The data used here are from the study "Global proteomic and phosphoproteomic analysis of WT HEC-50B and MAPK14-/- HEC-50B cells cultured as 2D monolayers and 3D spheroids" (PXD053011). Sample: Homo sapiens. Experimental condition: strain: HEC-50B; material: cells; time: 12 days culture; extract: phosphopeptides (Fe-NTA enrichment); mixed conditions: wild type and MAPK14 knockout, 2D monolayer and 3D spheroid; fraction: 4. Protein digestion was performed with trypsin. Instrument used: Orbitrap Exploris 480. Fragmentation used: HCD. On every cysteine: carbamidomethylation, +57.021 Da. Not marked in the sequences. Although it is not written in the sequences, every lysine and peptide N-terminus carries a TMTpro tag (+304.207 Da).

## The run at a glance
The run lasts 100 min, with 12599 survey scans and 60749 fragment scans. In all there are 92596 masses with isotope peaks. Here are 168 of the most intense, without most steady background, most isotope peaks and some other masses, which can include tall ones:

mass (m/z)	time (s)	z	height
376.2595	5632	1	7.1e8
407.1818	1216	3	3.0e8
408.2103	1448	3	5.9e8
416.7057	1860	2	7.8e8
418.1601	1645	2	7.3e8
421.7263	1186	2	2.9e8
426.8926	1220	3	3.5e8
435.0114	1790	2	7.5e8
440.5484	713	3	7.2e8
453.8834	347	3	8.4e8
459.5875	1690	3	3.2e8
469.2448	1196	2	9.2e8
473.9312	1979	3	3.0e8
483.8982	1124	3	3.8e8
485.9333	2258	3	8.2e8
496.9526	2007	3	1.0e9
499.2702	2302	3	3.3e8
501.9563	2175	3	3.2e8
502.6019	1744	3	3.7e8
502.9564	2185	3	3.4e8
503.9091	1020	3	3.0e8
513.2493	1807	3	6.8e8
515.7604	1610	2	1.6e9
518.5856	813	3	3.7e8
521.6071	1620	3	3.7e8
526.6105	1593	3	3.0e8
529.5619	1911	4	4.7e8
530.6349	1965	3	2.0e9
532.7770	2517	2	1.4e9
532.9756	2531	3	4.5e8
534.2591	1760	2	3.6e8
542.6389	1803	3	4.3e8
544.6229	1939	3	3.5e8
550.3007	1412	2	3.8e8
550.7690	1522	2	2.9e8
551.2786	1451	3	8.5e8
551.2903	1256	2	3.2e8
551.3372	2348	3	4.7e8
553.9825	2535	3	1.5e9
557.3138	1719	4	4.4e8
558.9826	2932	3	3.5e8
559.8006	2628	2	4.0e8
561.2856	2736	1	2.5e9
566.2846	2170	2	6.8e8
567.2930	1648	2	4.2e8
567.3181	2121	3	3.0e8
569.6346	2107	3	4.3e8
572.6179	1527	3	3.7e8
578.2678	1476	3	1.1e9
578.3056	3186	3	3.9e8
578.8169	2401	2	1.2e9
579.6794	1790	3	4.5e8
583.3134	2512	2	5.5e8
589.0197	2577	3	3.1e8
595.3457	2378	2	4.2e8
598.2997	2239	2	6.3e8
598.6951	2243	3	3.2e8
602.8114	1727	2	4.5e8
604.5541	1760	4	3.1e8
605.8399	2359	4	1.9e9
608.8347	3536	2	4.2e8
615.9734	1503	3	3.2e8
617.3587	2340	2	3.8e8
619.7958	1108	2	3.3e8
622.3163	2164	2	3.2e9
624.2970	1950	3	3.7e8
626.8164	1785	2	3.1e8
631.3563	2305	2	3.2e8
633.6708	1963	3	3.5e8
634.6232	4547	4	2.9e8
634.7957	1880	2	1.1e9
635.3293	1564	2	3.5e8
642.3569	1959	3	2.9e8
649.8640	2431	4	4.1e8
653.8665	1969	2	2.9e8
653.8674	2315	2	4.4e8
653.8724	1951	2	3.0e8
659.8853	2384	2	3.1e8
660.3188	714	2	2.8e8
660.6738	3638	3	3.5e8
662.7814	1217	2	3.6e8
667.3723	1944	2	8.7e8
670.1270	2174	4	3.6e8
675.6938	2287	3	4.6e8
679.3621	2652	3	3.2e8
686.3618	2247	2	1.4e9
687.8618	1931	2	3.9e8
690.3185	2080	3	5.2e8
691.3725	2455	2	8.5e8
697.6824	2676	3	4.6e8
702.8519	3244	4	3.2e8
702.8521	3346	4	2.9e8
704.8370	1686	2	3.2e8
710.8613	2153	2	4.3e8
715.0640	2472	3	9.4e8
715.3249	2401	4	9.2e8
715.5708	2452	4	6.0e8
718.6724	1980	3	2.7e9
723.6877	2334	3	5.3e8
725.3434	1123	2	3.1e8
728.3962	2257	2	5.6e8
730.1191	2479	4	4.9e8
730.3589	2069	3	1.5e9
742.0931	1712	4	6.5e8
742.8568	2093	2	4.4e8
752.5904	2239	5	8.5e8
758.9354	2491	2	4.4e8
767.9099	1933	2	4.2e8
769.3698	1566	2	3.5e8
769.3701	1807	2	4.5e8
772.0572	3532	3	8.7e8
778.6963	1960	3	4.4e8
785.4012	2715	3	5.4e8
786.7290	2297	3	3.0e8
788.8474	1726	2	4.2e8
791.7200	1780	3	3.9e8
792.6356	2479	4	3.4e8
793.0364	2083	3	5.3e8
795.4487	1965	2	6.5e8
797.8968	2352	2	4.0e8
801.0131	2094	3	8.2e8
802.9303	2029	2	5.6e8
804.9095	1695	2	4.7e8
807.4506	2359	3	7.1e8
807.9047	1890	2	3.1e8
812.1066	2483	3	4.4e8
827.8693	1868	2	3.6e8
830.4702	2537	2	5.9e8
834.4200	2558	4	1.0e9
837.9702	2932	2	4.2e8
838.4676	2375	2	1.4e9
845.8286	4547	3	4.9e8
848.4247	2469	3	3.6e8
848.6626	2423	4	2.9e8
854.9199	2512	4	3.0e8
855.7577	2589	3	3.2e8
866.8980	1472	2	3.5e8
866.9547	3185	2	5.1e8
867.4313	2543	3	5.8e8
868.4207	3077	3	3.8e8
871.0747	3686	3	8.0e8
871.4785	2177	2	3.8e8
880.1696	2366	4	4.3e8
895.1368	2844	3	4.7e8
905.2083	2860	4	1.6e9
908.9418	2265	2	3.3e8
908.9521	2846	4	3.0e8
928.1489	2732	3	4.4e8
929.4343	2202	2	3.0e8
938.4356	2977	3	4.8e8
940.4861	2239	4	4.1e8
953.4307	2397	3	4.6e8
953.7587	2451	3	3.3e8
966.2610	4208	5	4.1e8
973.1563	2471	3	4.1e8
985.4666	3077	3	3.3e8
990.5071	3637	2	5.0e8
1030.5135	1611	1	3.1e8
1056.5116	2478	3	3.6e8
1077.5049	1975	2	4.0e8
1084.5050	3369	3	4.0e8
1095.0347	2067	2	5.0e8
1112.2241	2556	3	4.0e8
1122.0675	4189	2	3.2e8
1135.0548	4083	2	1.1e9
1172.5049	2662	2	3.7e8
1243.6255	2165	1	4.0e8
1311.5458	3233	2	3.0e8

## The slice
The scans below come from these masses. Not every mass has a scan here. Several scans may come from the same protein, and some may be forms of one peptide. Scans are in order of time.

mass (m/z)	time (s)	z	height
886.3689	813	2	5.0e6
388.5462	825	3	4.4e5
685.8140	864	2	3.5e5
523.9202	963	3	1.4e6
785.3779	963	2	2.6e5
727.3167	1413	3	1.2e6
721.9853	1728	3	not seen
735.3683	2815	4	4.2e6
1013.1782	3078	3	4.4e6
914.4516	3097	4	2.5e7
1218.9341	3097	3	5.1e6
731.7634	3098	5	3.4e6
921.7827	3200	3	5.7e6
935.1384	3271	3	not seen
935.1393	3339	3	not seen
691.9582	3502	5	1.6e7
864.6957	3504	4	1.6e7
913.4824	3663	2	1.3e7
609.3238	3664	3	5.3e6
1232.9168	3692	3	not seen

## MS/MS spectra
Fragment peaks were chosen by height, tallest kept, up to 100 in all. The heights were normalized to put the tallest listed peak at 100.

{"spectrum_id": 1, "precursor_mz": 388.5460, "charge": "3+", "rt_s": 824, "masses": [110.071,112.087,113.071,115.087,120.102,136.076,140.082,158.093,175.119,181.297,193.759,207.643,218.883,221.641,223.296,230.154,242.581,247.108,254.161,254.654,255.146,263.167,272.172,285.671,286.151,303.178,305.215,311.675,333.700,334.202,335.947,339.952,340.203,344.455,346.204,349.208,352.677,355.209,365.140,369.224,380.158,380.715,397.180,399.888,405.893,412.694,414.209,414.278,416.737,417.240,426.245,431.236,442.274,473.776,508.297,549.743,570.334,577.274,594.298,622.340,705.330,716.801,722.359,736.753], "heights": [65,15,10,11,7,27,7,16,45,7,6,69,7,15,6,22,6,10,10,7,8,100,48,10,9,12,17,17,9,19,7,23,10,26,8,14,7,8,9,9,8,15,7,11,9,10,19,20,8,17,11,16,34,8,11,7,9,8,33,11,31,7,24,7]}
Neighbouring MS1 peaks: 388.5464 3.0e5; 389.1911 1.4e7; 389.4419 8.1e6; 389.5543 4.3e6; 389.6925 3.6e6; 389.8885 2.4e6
Fragment annotation: none
Matches: unknown

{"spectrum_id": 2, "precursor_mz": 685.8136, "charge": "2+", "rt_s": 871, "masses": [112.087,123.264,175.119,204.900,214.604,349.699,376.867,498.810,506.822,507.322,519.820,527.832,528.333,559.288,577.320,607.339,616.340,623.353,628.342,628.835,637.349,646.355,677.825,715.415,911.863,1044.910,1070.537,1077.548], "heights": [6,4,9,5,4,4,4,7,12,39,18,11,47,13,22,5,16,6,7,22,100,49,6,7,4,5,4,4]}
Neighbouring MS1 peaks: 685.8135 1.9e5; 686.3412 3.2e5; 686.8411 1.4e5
Fragment annotation: none
Matches: no reliable match

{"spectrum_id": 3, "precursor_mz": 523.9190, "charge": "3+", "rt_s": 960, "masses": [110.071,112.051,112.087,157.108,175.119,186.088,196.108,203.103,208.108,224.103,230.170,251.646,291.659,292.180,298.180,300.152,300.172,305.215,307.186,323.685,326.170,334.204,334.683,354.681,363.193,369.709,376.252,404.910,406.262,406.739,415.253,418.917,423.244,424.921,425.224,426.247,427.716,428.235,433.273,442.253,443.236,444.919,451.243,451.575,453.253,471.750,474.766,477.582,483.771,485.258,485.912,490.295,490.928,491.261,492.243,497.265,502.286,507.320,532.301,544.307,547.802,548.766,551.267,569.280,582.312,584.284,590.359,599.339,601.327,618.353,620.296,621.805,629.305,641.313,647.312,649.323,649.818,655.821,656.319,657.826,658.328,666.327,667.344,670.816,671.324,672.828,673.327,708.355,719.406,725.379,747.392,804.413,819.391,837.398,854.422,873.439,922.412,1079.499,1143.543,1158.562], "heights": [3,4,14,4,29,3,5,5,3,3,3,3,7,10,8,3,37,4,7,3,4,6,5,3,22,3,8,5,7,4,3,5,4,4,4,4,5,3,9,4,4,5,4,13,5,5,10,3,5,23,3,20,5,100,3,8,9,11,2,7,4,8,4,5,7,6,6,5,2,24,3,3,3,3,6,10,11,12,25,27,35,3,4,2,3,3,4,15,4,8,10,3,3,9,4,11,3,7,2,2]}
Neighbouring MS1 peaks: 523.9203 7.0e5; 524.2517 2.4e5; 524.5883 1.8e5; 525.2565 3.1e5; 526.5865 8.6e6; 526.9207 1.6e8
Fragment annotation: imm(R-NH3) (112.09), y1-H2O (157.11), y1 (175.12), internal GQ (186.09), y5++ (251.65), y6-NH3++ (291.66), y6++ (300.17), tag ion (305.22), y7-H3PO4++ (334.68), y8-H3PO4++ (363.19), b1 (376.25), internal PGGGR (425.22), y9-H3PO4++ (427.72), y4-NH3 (428.24), b2 (433.27), y5-NH3 (485.26), b3 (490.30), p-H3PO4+++ (491.26), y5 (502.29), y12-H3PO4++ (548.77), y6-NH3 (582.31), a4 (590.36), y6 (599.34), b4-NH3 (601.33), b4 (618.35), y8-H3PO4 (725.38), b5 (747.39), b6 (804.41), y9-H3PO4 (854.42), b7-H3PO4 (873.44)
Matches: {"AGGQEGS[Phospho]PGGGRR": "99%"}
Protein: RNA polymerase-associated protein RTF1 homolog (RTF1, Q92541)

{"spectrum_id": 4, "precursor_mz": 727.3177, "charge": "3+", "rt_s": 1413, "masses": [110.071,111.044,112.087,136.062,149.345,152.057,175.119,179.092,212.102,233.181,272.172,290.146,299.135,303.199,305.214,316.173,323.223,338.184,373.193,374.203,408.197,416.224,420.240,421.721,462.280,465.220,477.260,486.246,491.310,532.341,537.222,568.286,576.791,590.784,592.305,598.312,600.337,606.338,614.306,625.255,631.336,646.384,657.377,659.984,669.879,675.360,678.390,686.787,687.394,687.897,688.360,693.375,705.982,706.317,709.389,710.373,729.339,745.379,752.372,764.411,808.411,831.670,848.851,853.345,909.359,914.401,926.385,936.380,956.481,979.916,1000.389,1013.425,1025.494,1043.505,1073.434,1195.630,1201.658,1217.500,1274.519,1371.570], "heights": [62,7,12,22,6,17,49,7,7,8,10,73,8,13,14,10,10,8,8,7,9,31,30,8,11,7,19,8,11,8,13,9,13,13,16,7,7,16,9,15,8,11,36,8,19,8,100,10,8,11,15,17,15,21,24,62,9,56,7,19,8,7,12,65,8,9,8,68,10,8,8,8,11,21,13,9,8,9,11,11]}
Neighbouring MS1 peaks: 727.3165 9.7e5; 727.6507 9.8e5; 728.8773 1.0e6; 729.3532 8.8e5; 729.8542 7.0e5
Fragment annotation: imm(H) (110.07), imm(R-NH3) (112.09), y1 (175.12), internal GPG (212.10), y2 (290.15), internal PGGS (299.14), tag ion (305.21), b1 (420.24), b2 (477.26), b11++ (590.78), y5 (625.26), b4 (631.34), b5 (688.36), p-CH4SO+++ (705.98), p-CH4SO+++ isotope (706.32), b6 (745.38), y8 (853.35), y9-CH4SO (936.38), b9 (956.48), y9 (1000.39), b10-H2O (1025.49), b10 (1043.51), y10-CH4SO (1073.43), y13-CH4SO (1274.52), y14-CH4SO (1371.57)
Matches: {"DGPGGGPGGSHM[Oxidation]GGNYGDDR": "99%"}
Protein: RNA-binding protein FUS (FUS, P35637)

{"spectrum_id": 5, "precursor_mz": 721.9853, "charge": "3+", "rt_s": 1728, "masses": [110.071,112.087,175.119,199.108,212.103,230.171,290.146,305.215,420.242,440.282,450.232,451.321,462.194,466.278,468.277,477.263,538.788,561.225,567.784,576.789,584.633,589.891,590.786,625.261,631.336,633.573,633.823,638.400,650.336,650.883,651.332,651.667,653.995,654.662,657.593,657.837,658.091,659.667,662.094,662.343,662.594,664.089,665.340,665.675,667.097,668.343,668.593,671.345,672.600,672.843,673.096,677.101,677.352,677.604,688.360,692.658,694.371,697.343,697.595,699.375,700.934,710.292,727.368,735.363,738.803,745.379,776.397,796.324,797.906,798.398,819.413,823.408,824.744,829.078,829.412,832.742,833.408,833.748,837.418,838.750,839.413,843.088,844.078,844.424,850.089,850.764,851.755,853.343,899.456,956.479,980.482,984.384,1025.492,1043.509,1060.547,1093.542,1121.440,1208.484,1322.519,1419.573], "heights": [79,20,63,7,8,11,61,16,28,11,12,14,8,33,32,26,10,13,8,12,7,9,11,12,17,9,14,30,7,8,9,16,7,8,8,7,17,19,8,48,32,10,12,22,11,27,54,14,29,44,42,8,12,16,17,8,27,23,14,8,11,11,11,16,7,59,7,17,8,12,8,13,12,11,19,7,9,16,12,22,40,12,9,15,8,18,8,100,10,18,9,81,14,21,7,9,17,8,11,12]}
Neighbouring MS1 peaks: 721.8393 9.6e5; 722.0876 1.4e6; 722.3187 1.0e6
Against scan 4, this peptide measures about 16.00 Da lighter. Shared peaks include that scan's b6, b9, b10, b11++, y1, y2, y5 and y8. Shifted by that mass: that scan's y9 to 984.38.
Fragment annotation: imm(H) (110.07), imm(R-NH3) (112.09), y1 (175.12), internal GPG (212.10), y2 (290.15), tag ion (305.22), b1 (420.24), y4 (462.19), b2 (477.26), y10++ (561.23), b11++ (590.79), y5 (625.26), b4 (631.34), b5 (688.36), y14++ (710.29), b6-H2O (727.37), y15++ (738.80), b6 (745.38), y7 (796.32), y8 (853.34), b8 (899.46), b9 (956.48), y9 (984.38), b10-H2O (1025.49), b10 (1043.51), y10 (1121.44), y11 (1208.48), y13 (1322.52), y14 (1419.57)
Matches: {"DGPGGGPGGSHMGGNYGDDR": "99%"}
Protein: RNA-binding protein FUS (FUS, P35637)

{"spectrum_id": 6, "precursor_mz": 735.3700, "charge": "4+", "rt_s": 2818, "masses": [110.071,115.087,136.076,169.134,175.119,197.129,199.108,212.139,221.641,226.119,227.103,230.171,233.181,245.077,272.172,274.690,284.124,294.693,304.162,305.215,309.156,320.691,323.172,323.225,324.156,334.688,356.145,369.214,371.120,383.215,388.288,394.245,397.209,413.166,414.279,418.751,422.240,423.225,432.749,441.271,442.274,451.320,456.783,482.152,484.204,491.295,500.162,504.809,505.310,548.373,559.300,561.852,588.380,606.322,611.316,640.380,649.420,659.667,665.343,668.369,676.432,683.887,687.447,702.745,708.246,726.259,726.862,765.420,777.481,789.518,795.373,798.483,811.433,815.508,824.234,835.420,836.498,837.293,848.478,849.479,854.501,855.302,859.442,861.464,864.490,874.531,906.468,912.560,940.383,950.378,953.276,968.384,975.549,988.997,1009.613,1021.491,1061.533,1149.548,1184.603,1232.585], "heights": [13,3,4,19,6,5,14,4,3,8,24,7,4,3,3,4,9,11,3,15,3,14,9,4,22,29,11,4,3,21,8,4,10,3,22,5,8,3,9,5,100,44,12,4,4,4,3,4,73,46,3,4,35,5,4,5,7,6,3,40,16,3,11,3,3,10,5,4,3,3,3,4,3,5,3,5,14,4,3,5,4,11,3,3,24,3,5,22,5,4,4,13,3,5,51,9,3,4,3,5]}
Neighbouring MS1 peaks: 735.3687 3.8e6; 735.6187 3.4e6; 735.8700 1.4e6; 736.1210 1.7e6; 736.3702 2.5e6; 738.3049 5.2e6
Fragment annotation: imm(H) (110.07), internal PV-CO (169.13), internal PV (197.13), internal PE-CO (199.11), b1++ (221.64), internal PQ (226.12), internal PE (227.10), internal ED (245.08), y2++ (294.69), tag ion (305.22), internal PPQ (323.17), internal PEP (324.16), b3++ (334.69), internal PEE (356.15), b4++ (383.22), internal PEEG (413.17), a1 (414.28), internal PPQV (422.24), internal PEPV (423.23), b5++ (432.75), b1 (442.27), y1 (451.32), y5++ (456.78), y6++ (505.31), internal PPQVH (559.30), y7++ (561.85), y2 (588.38), a3 (640.38), b3 (668.37), y9++ (683.89), y3 (687.45), b4 (765.42), b12-H3PO4++ (795.37), y4-NH3 (798.48), y12-H3PO4++ (811.43), y4 (815.51), a5 (836.50), b5 (864.49), y5 (912.56), y15-H3PO4++ (989.00), y6 (1009.61)
Matches: {"HPEPVPEEGS[Phospho]EDELPPQVHK": "99%"}
Protein: Autophagy-related protein 9A (ATG9A, Q7Z3C6)

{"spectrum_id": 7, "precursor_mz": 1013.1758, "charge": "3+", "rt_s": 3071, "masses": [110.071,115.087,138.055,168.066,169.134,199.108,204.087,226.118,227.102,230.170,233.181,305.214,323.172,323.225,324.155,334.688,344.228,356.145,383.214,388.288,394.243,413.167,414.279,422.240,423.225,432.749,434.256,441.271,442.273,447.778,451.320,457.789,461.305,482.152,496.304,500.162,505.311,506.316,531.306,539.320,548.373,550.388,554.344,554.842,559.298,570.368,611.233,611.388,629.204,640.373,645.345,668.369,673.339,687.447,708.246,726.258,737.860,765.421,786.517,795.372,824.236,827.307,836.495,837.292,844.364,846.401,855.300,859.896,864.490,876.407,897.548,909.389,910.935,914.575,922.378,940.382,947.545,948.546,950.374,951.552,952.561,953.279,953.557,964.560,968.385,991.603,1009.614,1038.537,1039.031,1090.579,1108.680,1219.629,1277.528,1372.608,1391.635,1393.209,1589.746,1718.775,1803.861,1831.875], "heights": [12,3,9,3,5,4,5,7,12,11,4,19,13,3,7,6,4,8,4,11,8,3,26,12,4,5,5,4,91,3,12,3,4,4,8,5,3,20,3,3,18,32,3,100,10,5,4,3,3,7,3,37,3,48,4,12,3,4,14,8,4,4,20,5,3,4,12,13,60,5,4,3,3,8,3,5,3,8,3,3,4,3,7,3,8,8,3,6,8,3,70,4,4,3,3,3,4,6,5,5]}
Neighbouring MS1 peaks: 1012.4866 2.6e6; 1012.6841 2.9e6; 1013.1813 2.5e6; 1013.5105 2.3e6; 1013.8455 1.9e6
Compared with scan 6, this peptide measures about 99.05 Da heavier. Shared peaks include scan 6's b1, b3, b3++, b4, b4++, b5 and b5++. Moved by the same mass, divided by the ion's charge: that scan's y1 to 550.39 (y2 here), y2 to 687.45 (y3 here), y2++ to 344.23 (y3++ here), y3 to 786.52 (y4 here), y4 to 914.58 (y5 here).
Fragment annotation: imm(H) (110.07), internal PE-CO (199.11), internal PQ (226.12), internal PE (227.10), tag ion (305.21), internal PPQ (323.17), internal PEP (324.16), b3++ (334.69), y3++ (344.23), internal PEE (356.15), b4++ (383.21), internal PEEG (413.17), a1 (414.28), internal PPQV (422.24), internal PEPV (423.23), b5++ (432.75), b1 (442.27), y5++ (457.79), y6++ (506.32), y2 (550.39), y7++ (554.84), internal PPQVH (559.30), internal HK (570.37), y8++ (611.39), a3 (640.37), b3 (668.37), b10-H3PO4++ (673.34), y3 (687.45), b11-H3PO4++ (737.86), b4 (765.42), y4 (786.52), b12-H3PO4++ (795.37), a5 (836.50), b12++ (844.36), b13-H3PO4++ (859.90), b5 (864.49), y5-NH3 (897.55), y5 (914.58), internal PPQVHK (991.60), y16-H3PO4++ (1038.54), y16-H3PO4++ isotope (1039.03), b7 (1090.58), y7 (1108.68), b8 (1219.63), b12-H3PO4 (1589.75), b13-H3PO4 (1718.78), b14-H3PO4 (1831.88)
Matches: {"HPEPVPEEGS[Phospho]EDELPPQVHKV": "99%"}
Protein: Autophagy-related protein 9A (ATG9A, Q7Z3C6)

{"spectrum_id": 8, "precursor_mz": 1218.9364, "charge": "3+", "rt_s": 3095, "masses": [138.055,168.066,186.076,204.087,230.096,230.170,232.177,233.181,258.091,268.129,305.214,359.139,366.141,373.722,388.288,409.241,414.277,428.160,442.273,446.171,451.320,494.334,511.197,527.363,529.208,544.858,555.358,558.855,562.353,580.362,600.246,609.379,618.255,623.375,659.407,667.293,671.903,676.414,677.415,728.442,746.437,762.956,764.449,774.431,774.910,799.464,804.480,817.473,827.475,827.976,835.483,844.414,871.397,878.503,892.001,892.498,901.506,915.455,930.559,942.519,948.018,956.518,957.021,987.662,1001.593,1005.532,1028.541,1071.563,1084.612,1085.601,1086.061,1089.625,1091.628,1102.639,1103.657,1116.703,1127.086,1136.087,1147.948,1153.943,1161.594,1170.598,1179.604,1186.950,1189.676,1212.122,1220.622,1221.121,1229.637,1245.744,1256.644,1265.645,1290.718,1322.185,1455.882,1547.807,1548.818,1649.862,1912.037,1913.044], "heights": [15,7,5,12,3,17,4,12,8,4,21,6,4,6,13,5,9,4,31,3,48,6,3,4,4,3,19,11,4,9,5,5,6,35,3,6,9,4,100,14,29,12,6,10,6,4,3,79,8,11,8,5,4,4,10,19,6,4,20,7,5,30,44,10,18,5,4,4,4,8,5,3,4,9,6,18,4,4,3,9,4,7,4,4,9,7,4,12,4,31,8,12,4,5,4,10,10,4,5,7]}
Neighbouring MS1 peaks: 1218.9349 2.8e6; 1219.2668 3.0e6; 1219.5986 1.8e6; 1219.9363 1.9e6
Fragment annotation: internal PC-CO (230.10), internal PC (258.09), tag ion (305.21), internal PCT (359.14), y4-H3PO4++ (373.72), y5-H3PO4++ (409.24), a1 (414.28), b1 (442.27), internal PCTS (446.17), y1 (451.32), b3++ (494.33), a2 (527.36), b2 (555.36), b4++ (558.86), y2-H2O (562.35), y2 (580.36), internal PCTSTA (618.26), b5++ (623.38), y3-H2O (659.41), b6++ (671.90), y3 (677.42), b7++ (728.44), y4-H3PO4 (746.44), b8-H3PO4++ (762.96), internal IKEE (804.48), y5-H3PO4 (817.47), b9-H3PO4++ (827.48), b9-H3PO4++ isotope (827.98), y4 (844.41), b10-H3PO4++ (892.00), b10-H3PO4++ isotope (892.50), y5 (915.46), y6-H3PO4 (930.56), b11-H3PO4++ (956.52), b11-H3PO4++ isotope (957.02), b3 (987.66), y7-H3PO4 (1001.59), y6 (1028.54), y8-H3PO4 (1102.64), b4 (1116.70), y9-H3PO4 (1189.68), b5 (1245.74), y10-H3PO4 (1290.72), b7 (1455.88), y12-H3PO4 (1547.81), y12-H3PO4 isotope (1548.82), b11-H3PO4 (1912.04), b11-H3PO4 isotope (1913.04)
Matches: {"HIKEEPLS[Phospho]EEEPCTSTAIAS[Phospho]PEK": "99%"}
Protein: Nucleolar protein 58 (NOP58, Q9Y2X3)

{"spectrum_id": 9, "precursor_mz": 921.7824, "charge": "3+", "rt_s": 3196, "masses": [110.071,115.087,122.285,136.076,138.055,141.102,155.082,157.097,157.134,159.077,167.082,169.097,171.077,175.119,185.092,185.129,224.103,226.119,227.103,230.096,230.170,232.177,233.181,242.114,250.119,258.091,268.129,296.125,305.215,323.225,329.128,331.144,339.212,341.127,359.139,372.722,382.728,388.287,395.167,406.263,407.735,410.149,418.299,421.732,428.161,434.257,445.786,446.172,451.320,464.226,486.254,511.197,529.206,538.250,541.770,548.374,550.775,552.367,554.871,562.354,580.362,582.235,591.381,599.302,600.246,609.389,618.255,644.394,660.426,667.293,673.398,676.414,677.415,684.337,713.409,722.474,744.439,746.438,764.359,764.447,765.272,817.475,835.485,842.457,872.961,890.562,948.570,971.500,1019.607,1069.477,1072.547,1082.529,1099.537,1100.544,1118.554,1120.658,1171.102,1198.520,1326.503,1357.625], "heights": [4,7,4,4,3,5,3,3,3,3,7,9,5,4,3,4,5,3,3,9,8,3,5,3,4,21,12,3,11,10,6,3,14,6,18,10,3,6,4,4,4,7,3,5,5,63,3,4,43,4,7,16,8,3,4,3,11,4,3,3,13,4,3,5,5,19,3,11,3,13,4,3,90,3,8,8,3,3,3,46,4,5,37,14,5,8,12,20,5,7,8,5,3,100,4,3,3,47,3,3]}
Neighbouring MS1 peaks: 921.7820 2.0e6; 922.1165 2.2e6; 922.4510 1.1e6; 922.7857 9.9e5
Against scan 8, this peptide measures about 891.46 Da lighter. The peaks in common include that scan's y1, y2 and y3.
Fragment annotation: internal SP-CO (157.10), internal AI-CO (157.13), internal AS (159.08), internal SP-H2O (167.08), internal SP (185.09), internal AI (185.13), internal EP (227.10), internal PC-CO (230.10), internal PC (258.09), tag ion (305.22), y3++ (339.21), internal PCT-H2O (341.13), internal PCT (359.14), y4++ (382.73), a1 (406.26), b1 (434.26), internal PCTS (446.17), y1 (451.32), y2-H2O (562.35), y2 (580.36), internal PCTSTA (618.26), b3 (644.39), y3 (677.42), b4-H3PO4 (713.41), y4-H2O (746.44), y4 (764.45), internal PLS[Phospho]EEE (765.27), y5-H2O (817.48), y5 (835.49), b5-H3PO4 (842.46), y6 (948.57), b6-H3PO4 (971.50), y7 (1019.61), b6 (1069.48), b7-H3PO4 (1100.54), y8 (1120.66), b7 (1198.52), b9-H3PO4 (1357.63)
Matches: {"EPLS[Phospho]EEEPCTSTAIASPEK": "99%"}
Protein: Nucleolar protein 58 (NOP58, Q9Y2X3)

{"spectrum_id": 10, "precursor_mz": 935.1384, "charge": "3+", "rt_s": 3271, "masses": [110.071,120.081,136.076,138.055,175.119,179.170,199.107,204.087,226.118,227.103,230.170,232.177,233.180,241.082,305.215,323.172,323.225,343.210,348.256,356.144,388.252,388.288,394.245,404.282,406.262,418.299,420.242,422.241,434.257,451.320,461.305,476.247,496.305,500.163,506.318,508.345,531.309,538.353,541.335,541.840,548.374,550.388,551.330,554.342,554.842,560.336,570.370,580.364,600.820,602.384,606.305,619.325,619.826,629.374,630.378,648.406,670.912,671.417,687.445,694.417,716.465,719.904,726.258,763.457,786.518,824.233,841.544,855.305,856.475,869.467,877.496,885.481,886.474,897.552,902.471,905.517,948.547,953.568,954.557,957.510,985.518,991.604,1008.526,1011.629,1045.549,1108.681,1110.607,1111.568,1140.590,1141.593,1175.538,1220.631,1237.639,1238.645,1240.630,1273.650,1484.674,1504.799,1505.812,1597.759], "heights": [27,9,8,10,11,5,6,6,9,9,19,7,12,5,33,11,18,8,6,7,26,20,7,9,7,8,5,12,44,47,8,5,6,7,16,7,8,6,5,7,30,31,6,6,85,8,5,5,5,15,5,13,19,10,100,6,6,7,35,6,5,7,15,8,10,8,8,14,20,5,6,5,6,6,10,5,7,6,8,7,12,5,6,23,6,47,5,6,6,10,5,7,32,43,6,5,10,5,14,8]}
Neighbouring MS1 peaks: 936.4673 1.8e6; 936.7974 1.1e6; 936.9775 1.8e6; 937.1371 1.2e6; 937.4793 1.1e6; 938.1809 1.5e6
Relative to scan 7, this peptide measures about 234.11 Da lighter. Shared peaks include that scan's y2, y3, y4, y6++, y7 and y7++. Moved by the same mass: that scan's b3 to 434.26 (b1 here), b4 to 531.31 (b2 here), b5 to 630.38 (b3 here), b7 to 856.48 (b5 here), b8 to 985.52 (b6 here).
Fragment annotation: imm(H) (110.07), tag ion (305.22), internal PPQ (323.17), internal PEE (356.14), a1 (406.26), internal PPQV (422.24), b1 (434.26), y6++ (506.32), b2 (531.31), y2 (550.39), y7++ (554.84), a3 (602.38), b3 (630.38), y3 (687.45), y4 (786.52), b5 (856.48), y5-NH3 (897.55), b6 (985.52), internal PPQVHK (991.60), y6 (1011.63), y7 (1108.68), b8-H3PO4 (1111.57), b11-H3PO4 (1484.67), b12-H3PO4 (1597.76)
Matches: {"EPVPEEGS[Phospho]EDELPPQVHKV": "99%"}
Protein: Autophagy-related protein 9A (ATG9A, Q7Z3C6)

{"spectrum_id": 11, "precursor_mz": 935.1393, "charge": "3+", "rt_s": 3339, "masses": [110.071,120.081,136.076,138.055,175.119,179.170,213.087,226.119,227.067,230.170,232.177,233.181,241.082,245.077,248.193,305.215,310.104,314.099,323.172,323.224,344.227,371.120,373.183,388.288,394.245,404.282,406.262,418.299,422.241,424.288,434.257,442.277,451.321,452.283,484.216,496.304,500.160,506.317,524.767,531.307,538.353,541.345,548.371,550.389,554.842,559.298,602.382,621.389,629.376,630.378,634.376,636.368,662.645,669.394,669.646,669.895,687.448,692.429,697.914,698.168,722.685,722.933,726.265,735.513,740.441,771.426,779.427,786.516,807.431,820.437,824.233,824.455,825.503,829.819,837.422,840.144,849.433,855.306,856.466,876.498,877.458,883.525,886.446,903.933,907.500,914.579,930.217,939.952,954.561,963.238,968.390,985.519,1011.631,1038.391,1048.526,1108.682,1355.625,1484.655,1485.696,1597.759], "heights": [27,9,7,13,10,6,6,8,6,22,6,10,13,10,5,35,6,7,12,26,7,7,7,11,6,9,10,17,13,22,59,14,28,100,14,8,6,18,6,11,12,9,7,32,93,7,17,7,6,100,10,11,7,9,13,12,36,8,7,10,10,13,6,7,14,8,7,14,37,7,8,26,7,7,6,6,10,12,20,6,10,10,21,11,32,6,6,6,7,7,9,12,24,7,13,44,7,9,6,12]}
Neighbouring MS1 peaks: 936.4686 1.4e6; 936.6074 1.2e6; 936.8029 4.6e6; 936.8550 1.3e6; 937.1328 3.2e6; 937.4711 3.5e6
Same precursor as scan 10. Recurring here: scan 10's b6, y2, y3, y4, y6, y6++, y7 and y7++.
Fragment annotation: imm(H) (110.07), tag ion (305.22), internal PPQ (323.17), y3++ (344.23), a1 (406.26), internal PPQV (422.24), b1 (434.26), y6++ (506.32), b2 (531.31), y2 (550.39), y7++ (554.84), internal PPQVH (559.30), a3 (602.38), b3 (630.38), y3 (687.45), y4 (786.52), b5 (856.47), y5 (914.58), b6 (985.52), y6 (1011.63), y7 (1108.68), b10-H3PO4 (1355.63), b12-H3PO4 (1597.76)
Matches: {"EPVPEEGS[Phospho]EDELPPQVHKV": "99%"}
Protein: Autophagy-related protein 9A (ATG9A, Q7Z3C6)

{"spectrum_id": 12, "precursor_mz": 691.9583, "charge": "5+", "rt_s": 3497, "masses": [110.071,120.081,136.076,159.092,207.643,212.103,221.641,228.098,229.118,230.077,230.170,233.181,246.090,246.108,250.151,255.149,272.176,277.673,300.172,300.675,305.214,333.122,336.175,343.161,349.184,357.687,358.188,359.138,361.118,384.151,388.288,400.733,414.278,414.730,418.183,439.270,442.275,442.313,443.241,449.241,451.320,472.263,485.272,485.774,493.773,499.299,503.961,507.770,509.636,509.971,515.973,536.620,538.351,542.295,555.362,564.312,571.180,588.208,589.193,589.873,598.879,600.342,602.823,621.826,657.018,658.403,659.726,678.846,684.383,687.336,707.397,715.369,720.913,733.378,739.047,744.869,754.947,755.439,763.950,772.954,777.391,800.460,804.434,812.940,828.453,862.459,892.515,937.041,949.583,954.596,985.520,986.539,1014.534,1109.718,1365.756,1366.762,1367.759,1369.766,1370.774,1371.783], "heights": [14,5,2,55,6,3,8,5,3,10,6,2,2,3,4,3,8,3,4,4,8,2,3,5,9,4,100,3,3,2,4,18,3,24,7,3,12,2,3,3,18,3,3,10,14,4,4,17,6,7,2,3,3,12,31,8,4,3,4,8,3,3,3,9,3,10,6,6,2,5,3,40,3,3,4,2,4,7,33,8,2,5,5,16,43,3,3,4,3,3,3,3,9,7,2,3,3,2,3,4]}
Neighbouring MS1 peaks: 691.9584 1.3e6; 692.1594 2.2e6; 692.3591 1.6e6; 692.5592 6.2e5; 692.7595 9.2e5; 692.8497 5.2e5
Fragment annotation: imm(H) (110.07), imm(W) (159.09), internal PN (212.10), b1++ (221.64), internal SSA-H2O (228.10), internal DL (229.12), internal DN (230.08), internal NM (246.09), internal SSA (246.11), b2++ (250.15), internal LW-CO (272.18), internal LW (300.17), b3++ (300.68), tag ion (305.21), internal NMS (333.12), internal IDN (343.16), b4-H2O++ (349.18), b4++ (358.19), internal DNM (361.12), a1 (414.28), b5++ (414.73), b1 (442.28), y2++ (442.31), y1 (451.32), b2 (499.30), b6++ (507.77), y8+++ (542.30), y4++ (555.36), b7++ (564.31), y5-H3PO4++ (589.87), b3 (600.34), b8++ (621.83), y12+++ (657.02), y6-H3PO4++ (658.40), b9++ (678.85), y6++ (707.40), b4 (715.37), y8-H3PO4++ (763.95), a5 (800.46), y8++ (812.94), b5 (828.45), y11-H3PO4++ (892.52), a6 (986.54), b6 (1014.53), y4 (1109.72)
Matches: {"HGTDLWIDNMSSAVPNHS[Phospho]PEKK": "99%"}
Protein: ADP-ribosylation factor GTPase-activating protein 2 (ARFGAP2, Q8N6H7)

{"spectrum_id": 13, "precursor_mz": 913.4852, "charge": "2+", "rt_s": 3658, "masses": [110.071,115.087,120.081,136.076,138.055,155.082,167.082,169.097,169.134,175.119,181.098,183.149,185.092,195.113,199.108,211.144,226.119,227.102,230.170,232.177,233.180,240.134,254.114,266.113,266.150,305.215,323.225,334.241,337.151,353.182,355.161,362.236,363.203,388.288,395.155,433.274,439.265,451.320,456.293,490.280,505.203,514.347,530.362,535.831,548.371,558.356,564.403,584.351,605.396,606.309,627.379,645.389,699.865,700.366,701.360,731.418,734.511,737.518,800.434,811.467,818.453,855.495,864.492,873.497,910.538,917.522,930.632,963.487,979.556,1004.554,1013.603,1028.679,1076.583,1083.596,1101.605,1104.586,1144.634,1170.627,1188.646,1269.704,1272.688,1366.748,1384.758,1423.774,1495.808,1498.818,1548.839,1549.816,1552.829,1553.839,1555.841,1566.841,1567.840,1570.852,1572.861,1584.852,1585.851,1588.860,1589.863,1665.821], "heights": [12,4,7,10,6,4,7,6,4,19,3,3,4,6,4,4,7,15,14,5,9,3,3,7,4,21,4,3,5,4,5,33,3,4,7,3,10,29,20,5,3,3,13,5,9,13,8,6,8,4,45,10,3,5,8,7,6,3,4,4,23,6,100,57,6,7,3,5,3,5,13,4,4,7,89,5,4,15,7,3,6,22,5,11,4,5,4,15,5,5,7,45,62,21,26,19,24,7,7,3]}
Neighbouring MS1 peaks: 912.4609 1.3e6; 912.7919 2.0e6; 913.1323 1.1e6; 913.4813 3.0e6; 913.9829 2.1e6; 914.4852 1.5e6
Fragment annotation: imm(F) (120.08), internal PS-H2O (167.08), y1 (175.12), internal PL-CO (183.15), internal PS (185.09), internal PL (211.14), internal QP (226.12), tag ion (305.22), a1 (334.24), b1 (362.24), y4-NH3 (439.27), y4 (456.29), a3 (530.36), b3 (558.36), y5 (584.35), b4-H3PO4 (627.38), y6 (731.42), y7-H2O (800.43), b6-H3PO4 (811.47), y7 (818.45), p-H3PO4++ (864.49), b7-H3PO4 (910.54), y8 (917.52), y9 (1004.55), y10-H2O (1083.60), y10 (1101.61), b9-H3PO4 (1144.63), y11-H3PO4 (1170.63), y12-H3PO4 (1269.70), b10-H3PO4 (1272.69), y13-H3PO4 (1366.75)
Matches: {"GPVS[Phospho]PSVSFQPLAR": "99%"}
Protein: Mitochondrial antiviral-signaling protein (MAVS, Q7Z434)

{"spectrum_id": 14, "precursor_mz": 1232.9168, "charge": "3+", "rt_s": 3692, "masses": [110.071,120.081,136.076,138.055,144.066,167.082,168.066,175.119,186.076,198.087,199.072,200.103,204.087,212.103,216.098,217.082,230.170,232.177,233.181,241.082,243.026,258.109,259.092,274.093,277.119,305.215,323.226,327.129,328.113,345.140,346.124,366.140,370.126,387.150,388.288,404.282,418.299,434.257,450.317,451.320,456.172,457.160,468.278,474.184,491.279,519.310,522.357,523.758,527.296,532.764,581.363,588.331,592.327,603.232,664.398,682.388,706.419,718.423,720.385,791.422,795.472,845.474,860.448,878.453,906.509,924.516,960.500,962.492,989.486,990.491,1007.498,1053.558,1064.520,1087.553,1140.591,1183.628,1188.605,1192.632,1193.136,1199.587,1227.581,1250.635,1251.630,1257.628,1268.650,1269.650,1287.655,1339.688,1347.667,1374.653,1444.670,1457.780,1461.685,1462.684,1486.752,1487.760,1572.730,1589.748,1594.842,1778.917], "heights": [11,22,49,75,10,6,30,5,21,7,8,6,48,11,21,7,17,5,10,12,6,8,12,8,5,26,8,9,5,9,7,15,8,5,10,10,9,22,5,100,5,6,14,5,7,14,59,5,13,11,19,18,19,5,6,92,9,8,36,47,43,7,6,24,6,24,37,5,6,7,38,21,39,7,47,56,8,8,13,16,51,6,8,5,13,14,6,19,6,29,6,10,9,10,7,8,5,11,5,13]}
Fragment annotation: imm(H) (110.07), ox HexNAc fragment (138.06), ox HexNAc fragment (144.07), ox HexNAc-2H2O (168.07), y1 (175.12), ox HexNAc-H2O (186.08), ox HexNAc (204.09), ox NeuAc-H2O (274.09), tag ion (305.22), ox HexHexNAc (366.14), internal DSPS (387.15), b1 (404.28), b2 (519.31), y5 (527.30), b3-H2O (588.33), y14-H2O++ (720.39), y10 (1087.55), y11 (1188.61), Y0++ (1192.63), Y0++ isotope (1193.14), y12-H2O (1269.65), y12 (1287.66), y14 (1457.78), y15 (1594.84), y17 (1778.92)
Matches: {"VDSPSHGLVTSSLCIPSPAR + O-linked sugar of composition HexNAc2Hex2NeuAc2 (+1312.455 Da) (site open)": "90%"}
Protein: Death domain-associated protein 6 (DAXX, Q9UER7)

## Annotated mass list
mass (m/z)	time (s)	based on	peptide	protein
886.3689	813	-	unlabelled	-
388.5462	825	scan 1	unlabelled	-
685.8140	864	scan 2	unlabelled	-
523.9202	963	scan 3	AGGQEGS[Phospho]PGGGRR	RTF1
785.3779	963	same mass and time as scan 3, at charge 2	AGGQEGS[Phospho]PGGGRR	RTF1
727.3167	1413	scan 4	DGPGGGPGGSHM[Oxidation]GGNYGDDR	FUS
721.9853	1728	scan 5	DGPGGGPGGSHMGGNYGDDR	FUS
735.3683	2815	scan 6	HPEPVPEEGS[Phospho]EDELPPQVHK	ATG9A
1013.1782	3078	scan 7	HPEPVPEEGS[Phospho]EDELPPQVHKV	ATG9A
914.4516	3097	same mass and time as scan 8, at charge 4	HIKEEPLS[Phospho]EEEPCTSTAIAS[Phospho]PEK	NOP58
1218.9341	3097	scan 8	HIKEEPLS[Phospho]EEEPCTSTAIAS[Phospho]PEK	NOP58
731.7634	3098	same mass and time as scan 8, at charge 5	HIKEEPLS[Phospho]EEEPCTSTAIAS[Phospho]PEK	NOP58
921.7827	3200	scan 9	EPLS[Phospho]EEEPCTSTAIASPEK	NOP58
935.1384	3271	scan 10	EPVPEEGS[Phospho]EDELPPQVHKV	ATG9A
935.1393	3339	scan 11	EPVPEEGS[Phospho]EDELPPQVHKV	ATG9A
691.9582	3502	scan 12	HGTDLWIDNMSSAVPNHS[Phospho]PEKK	ARFGAP2
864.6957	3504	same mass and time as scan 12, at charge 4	HGTDLWIDNMSSAVPNHS[Phospho]PEKK	ARFGAP2
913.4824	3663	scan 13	GPVS[Phospho]PSVSFQPLAR	MAVS
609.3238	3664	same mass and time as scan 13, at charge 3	GPVS[Phospho]PSVSFQPLAR	MAVS
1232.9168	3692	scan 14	VDSPSHGLVTSSLCIPSPAR with O-linked sugar of composition HexNAc2Hex2NeuAc2 (+1312.455 Da); the site is not settled	DAXX

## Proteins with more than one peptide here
- Scans 6, 7, 10 and 11: 3 peptides of Autophagy-related protein 9A (ATG9A, Q7Z3C6). These scans cover residues 819-839 of its 839 residues.
- Scans 8 and 9: 2 peptides of Nucleolar protein 58 (NOP58, Q9Y2X3). These scans cover residues 495-517 of its 529 residues.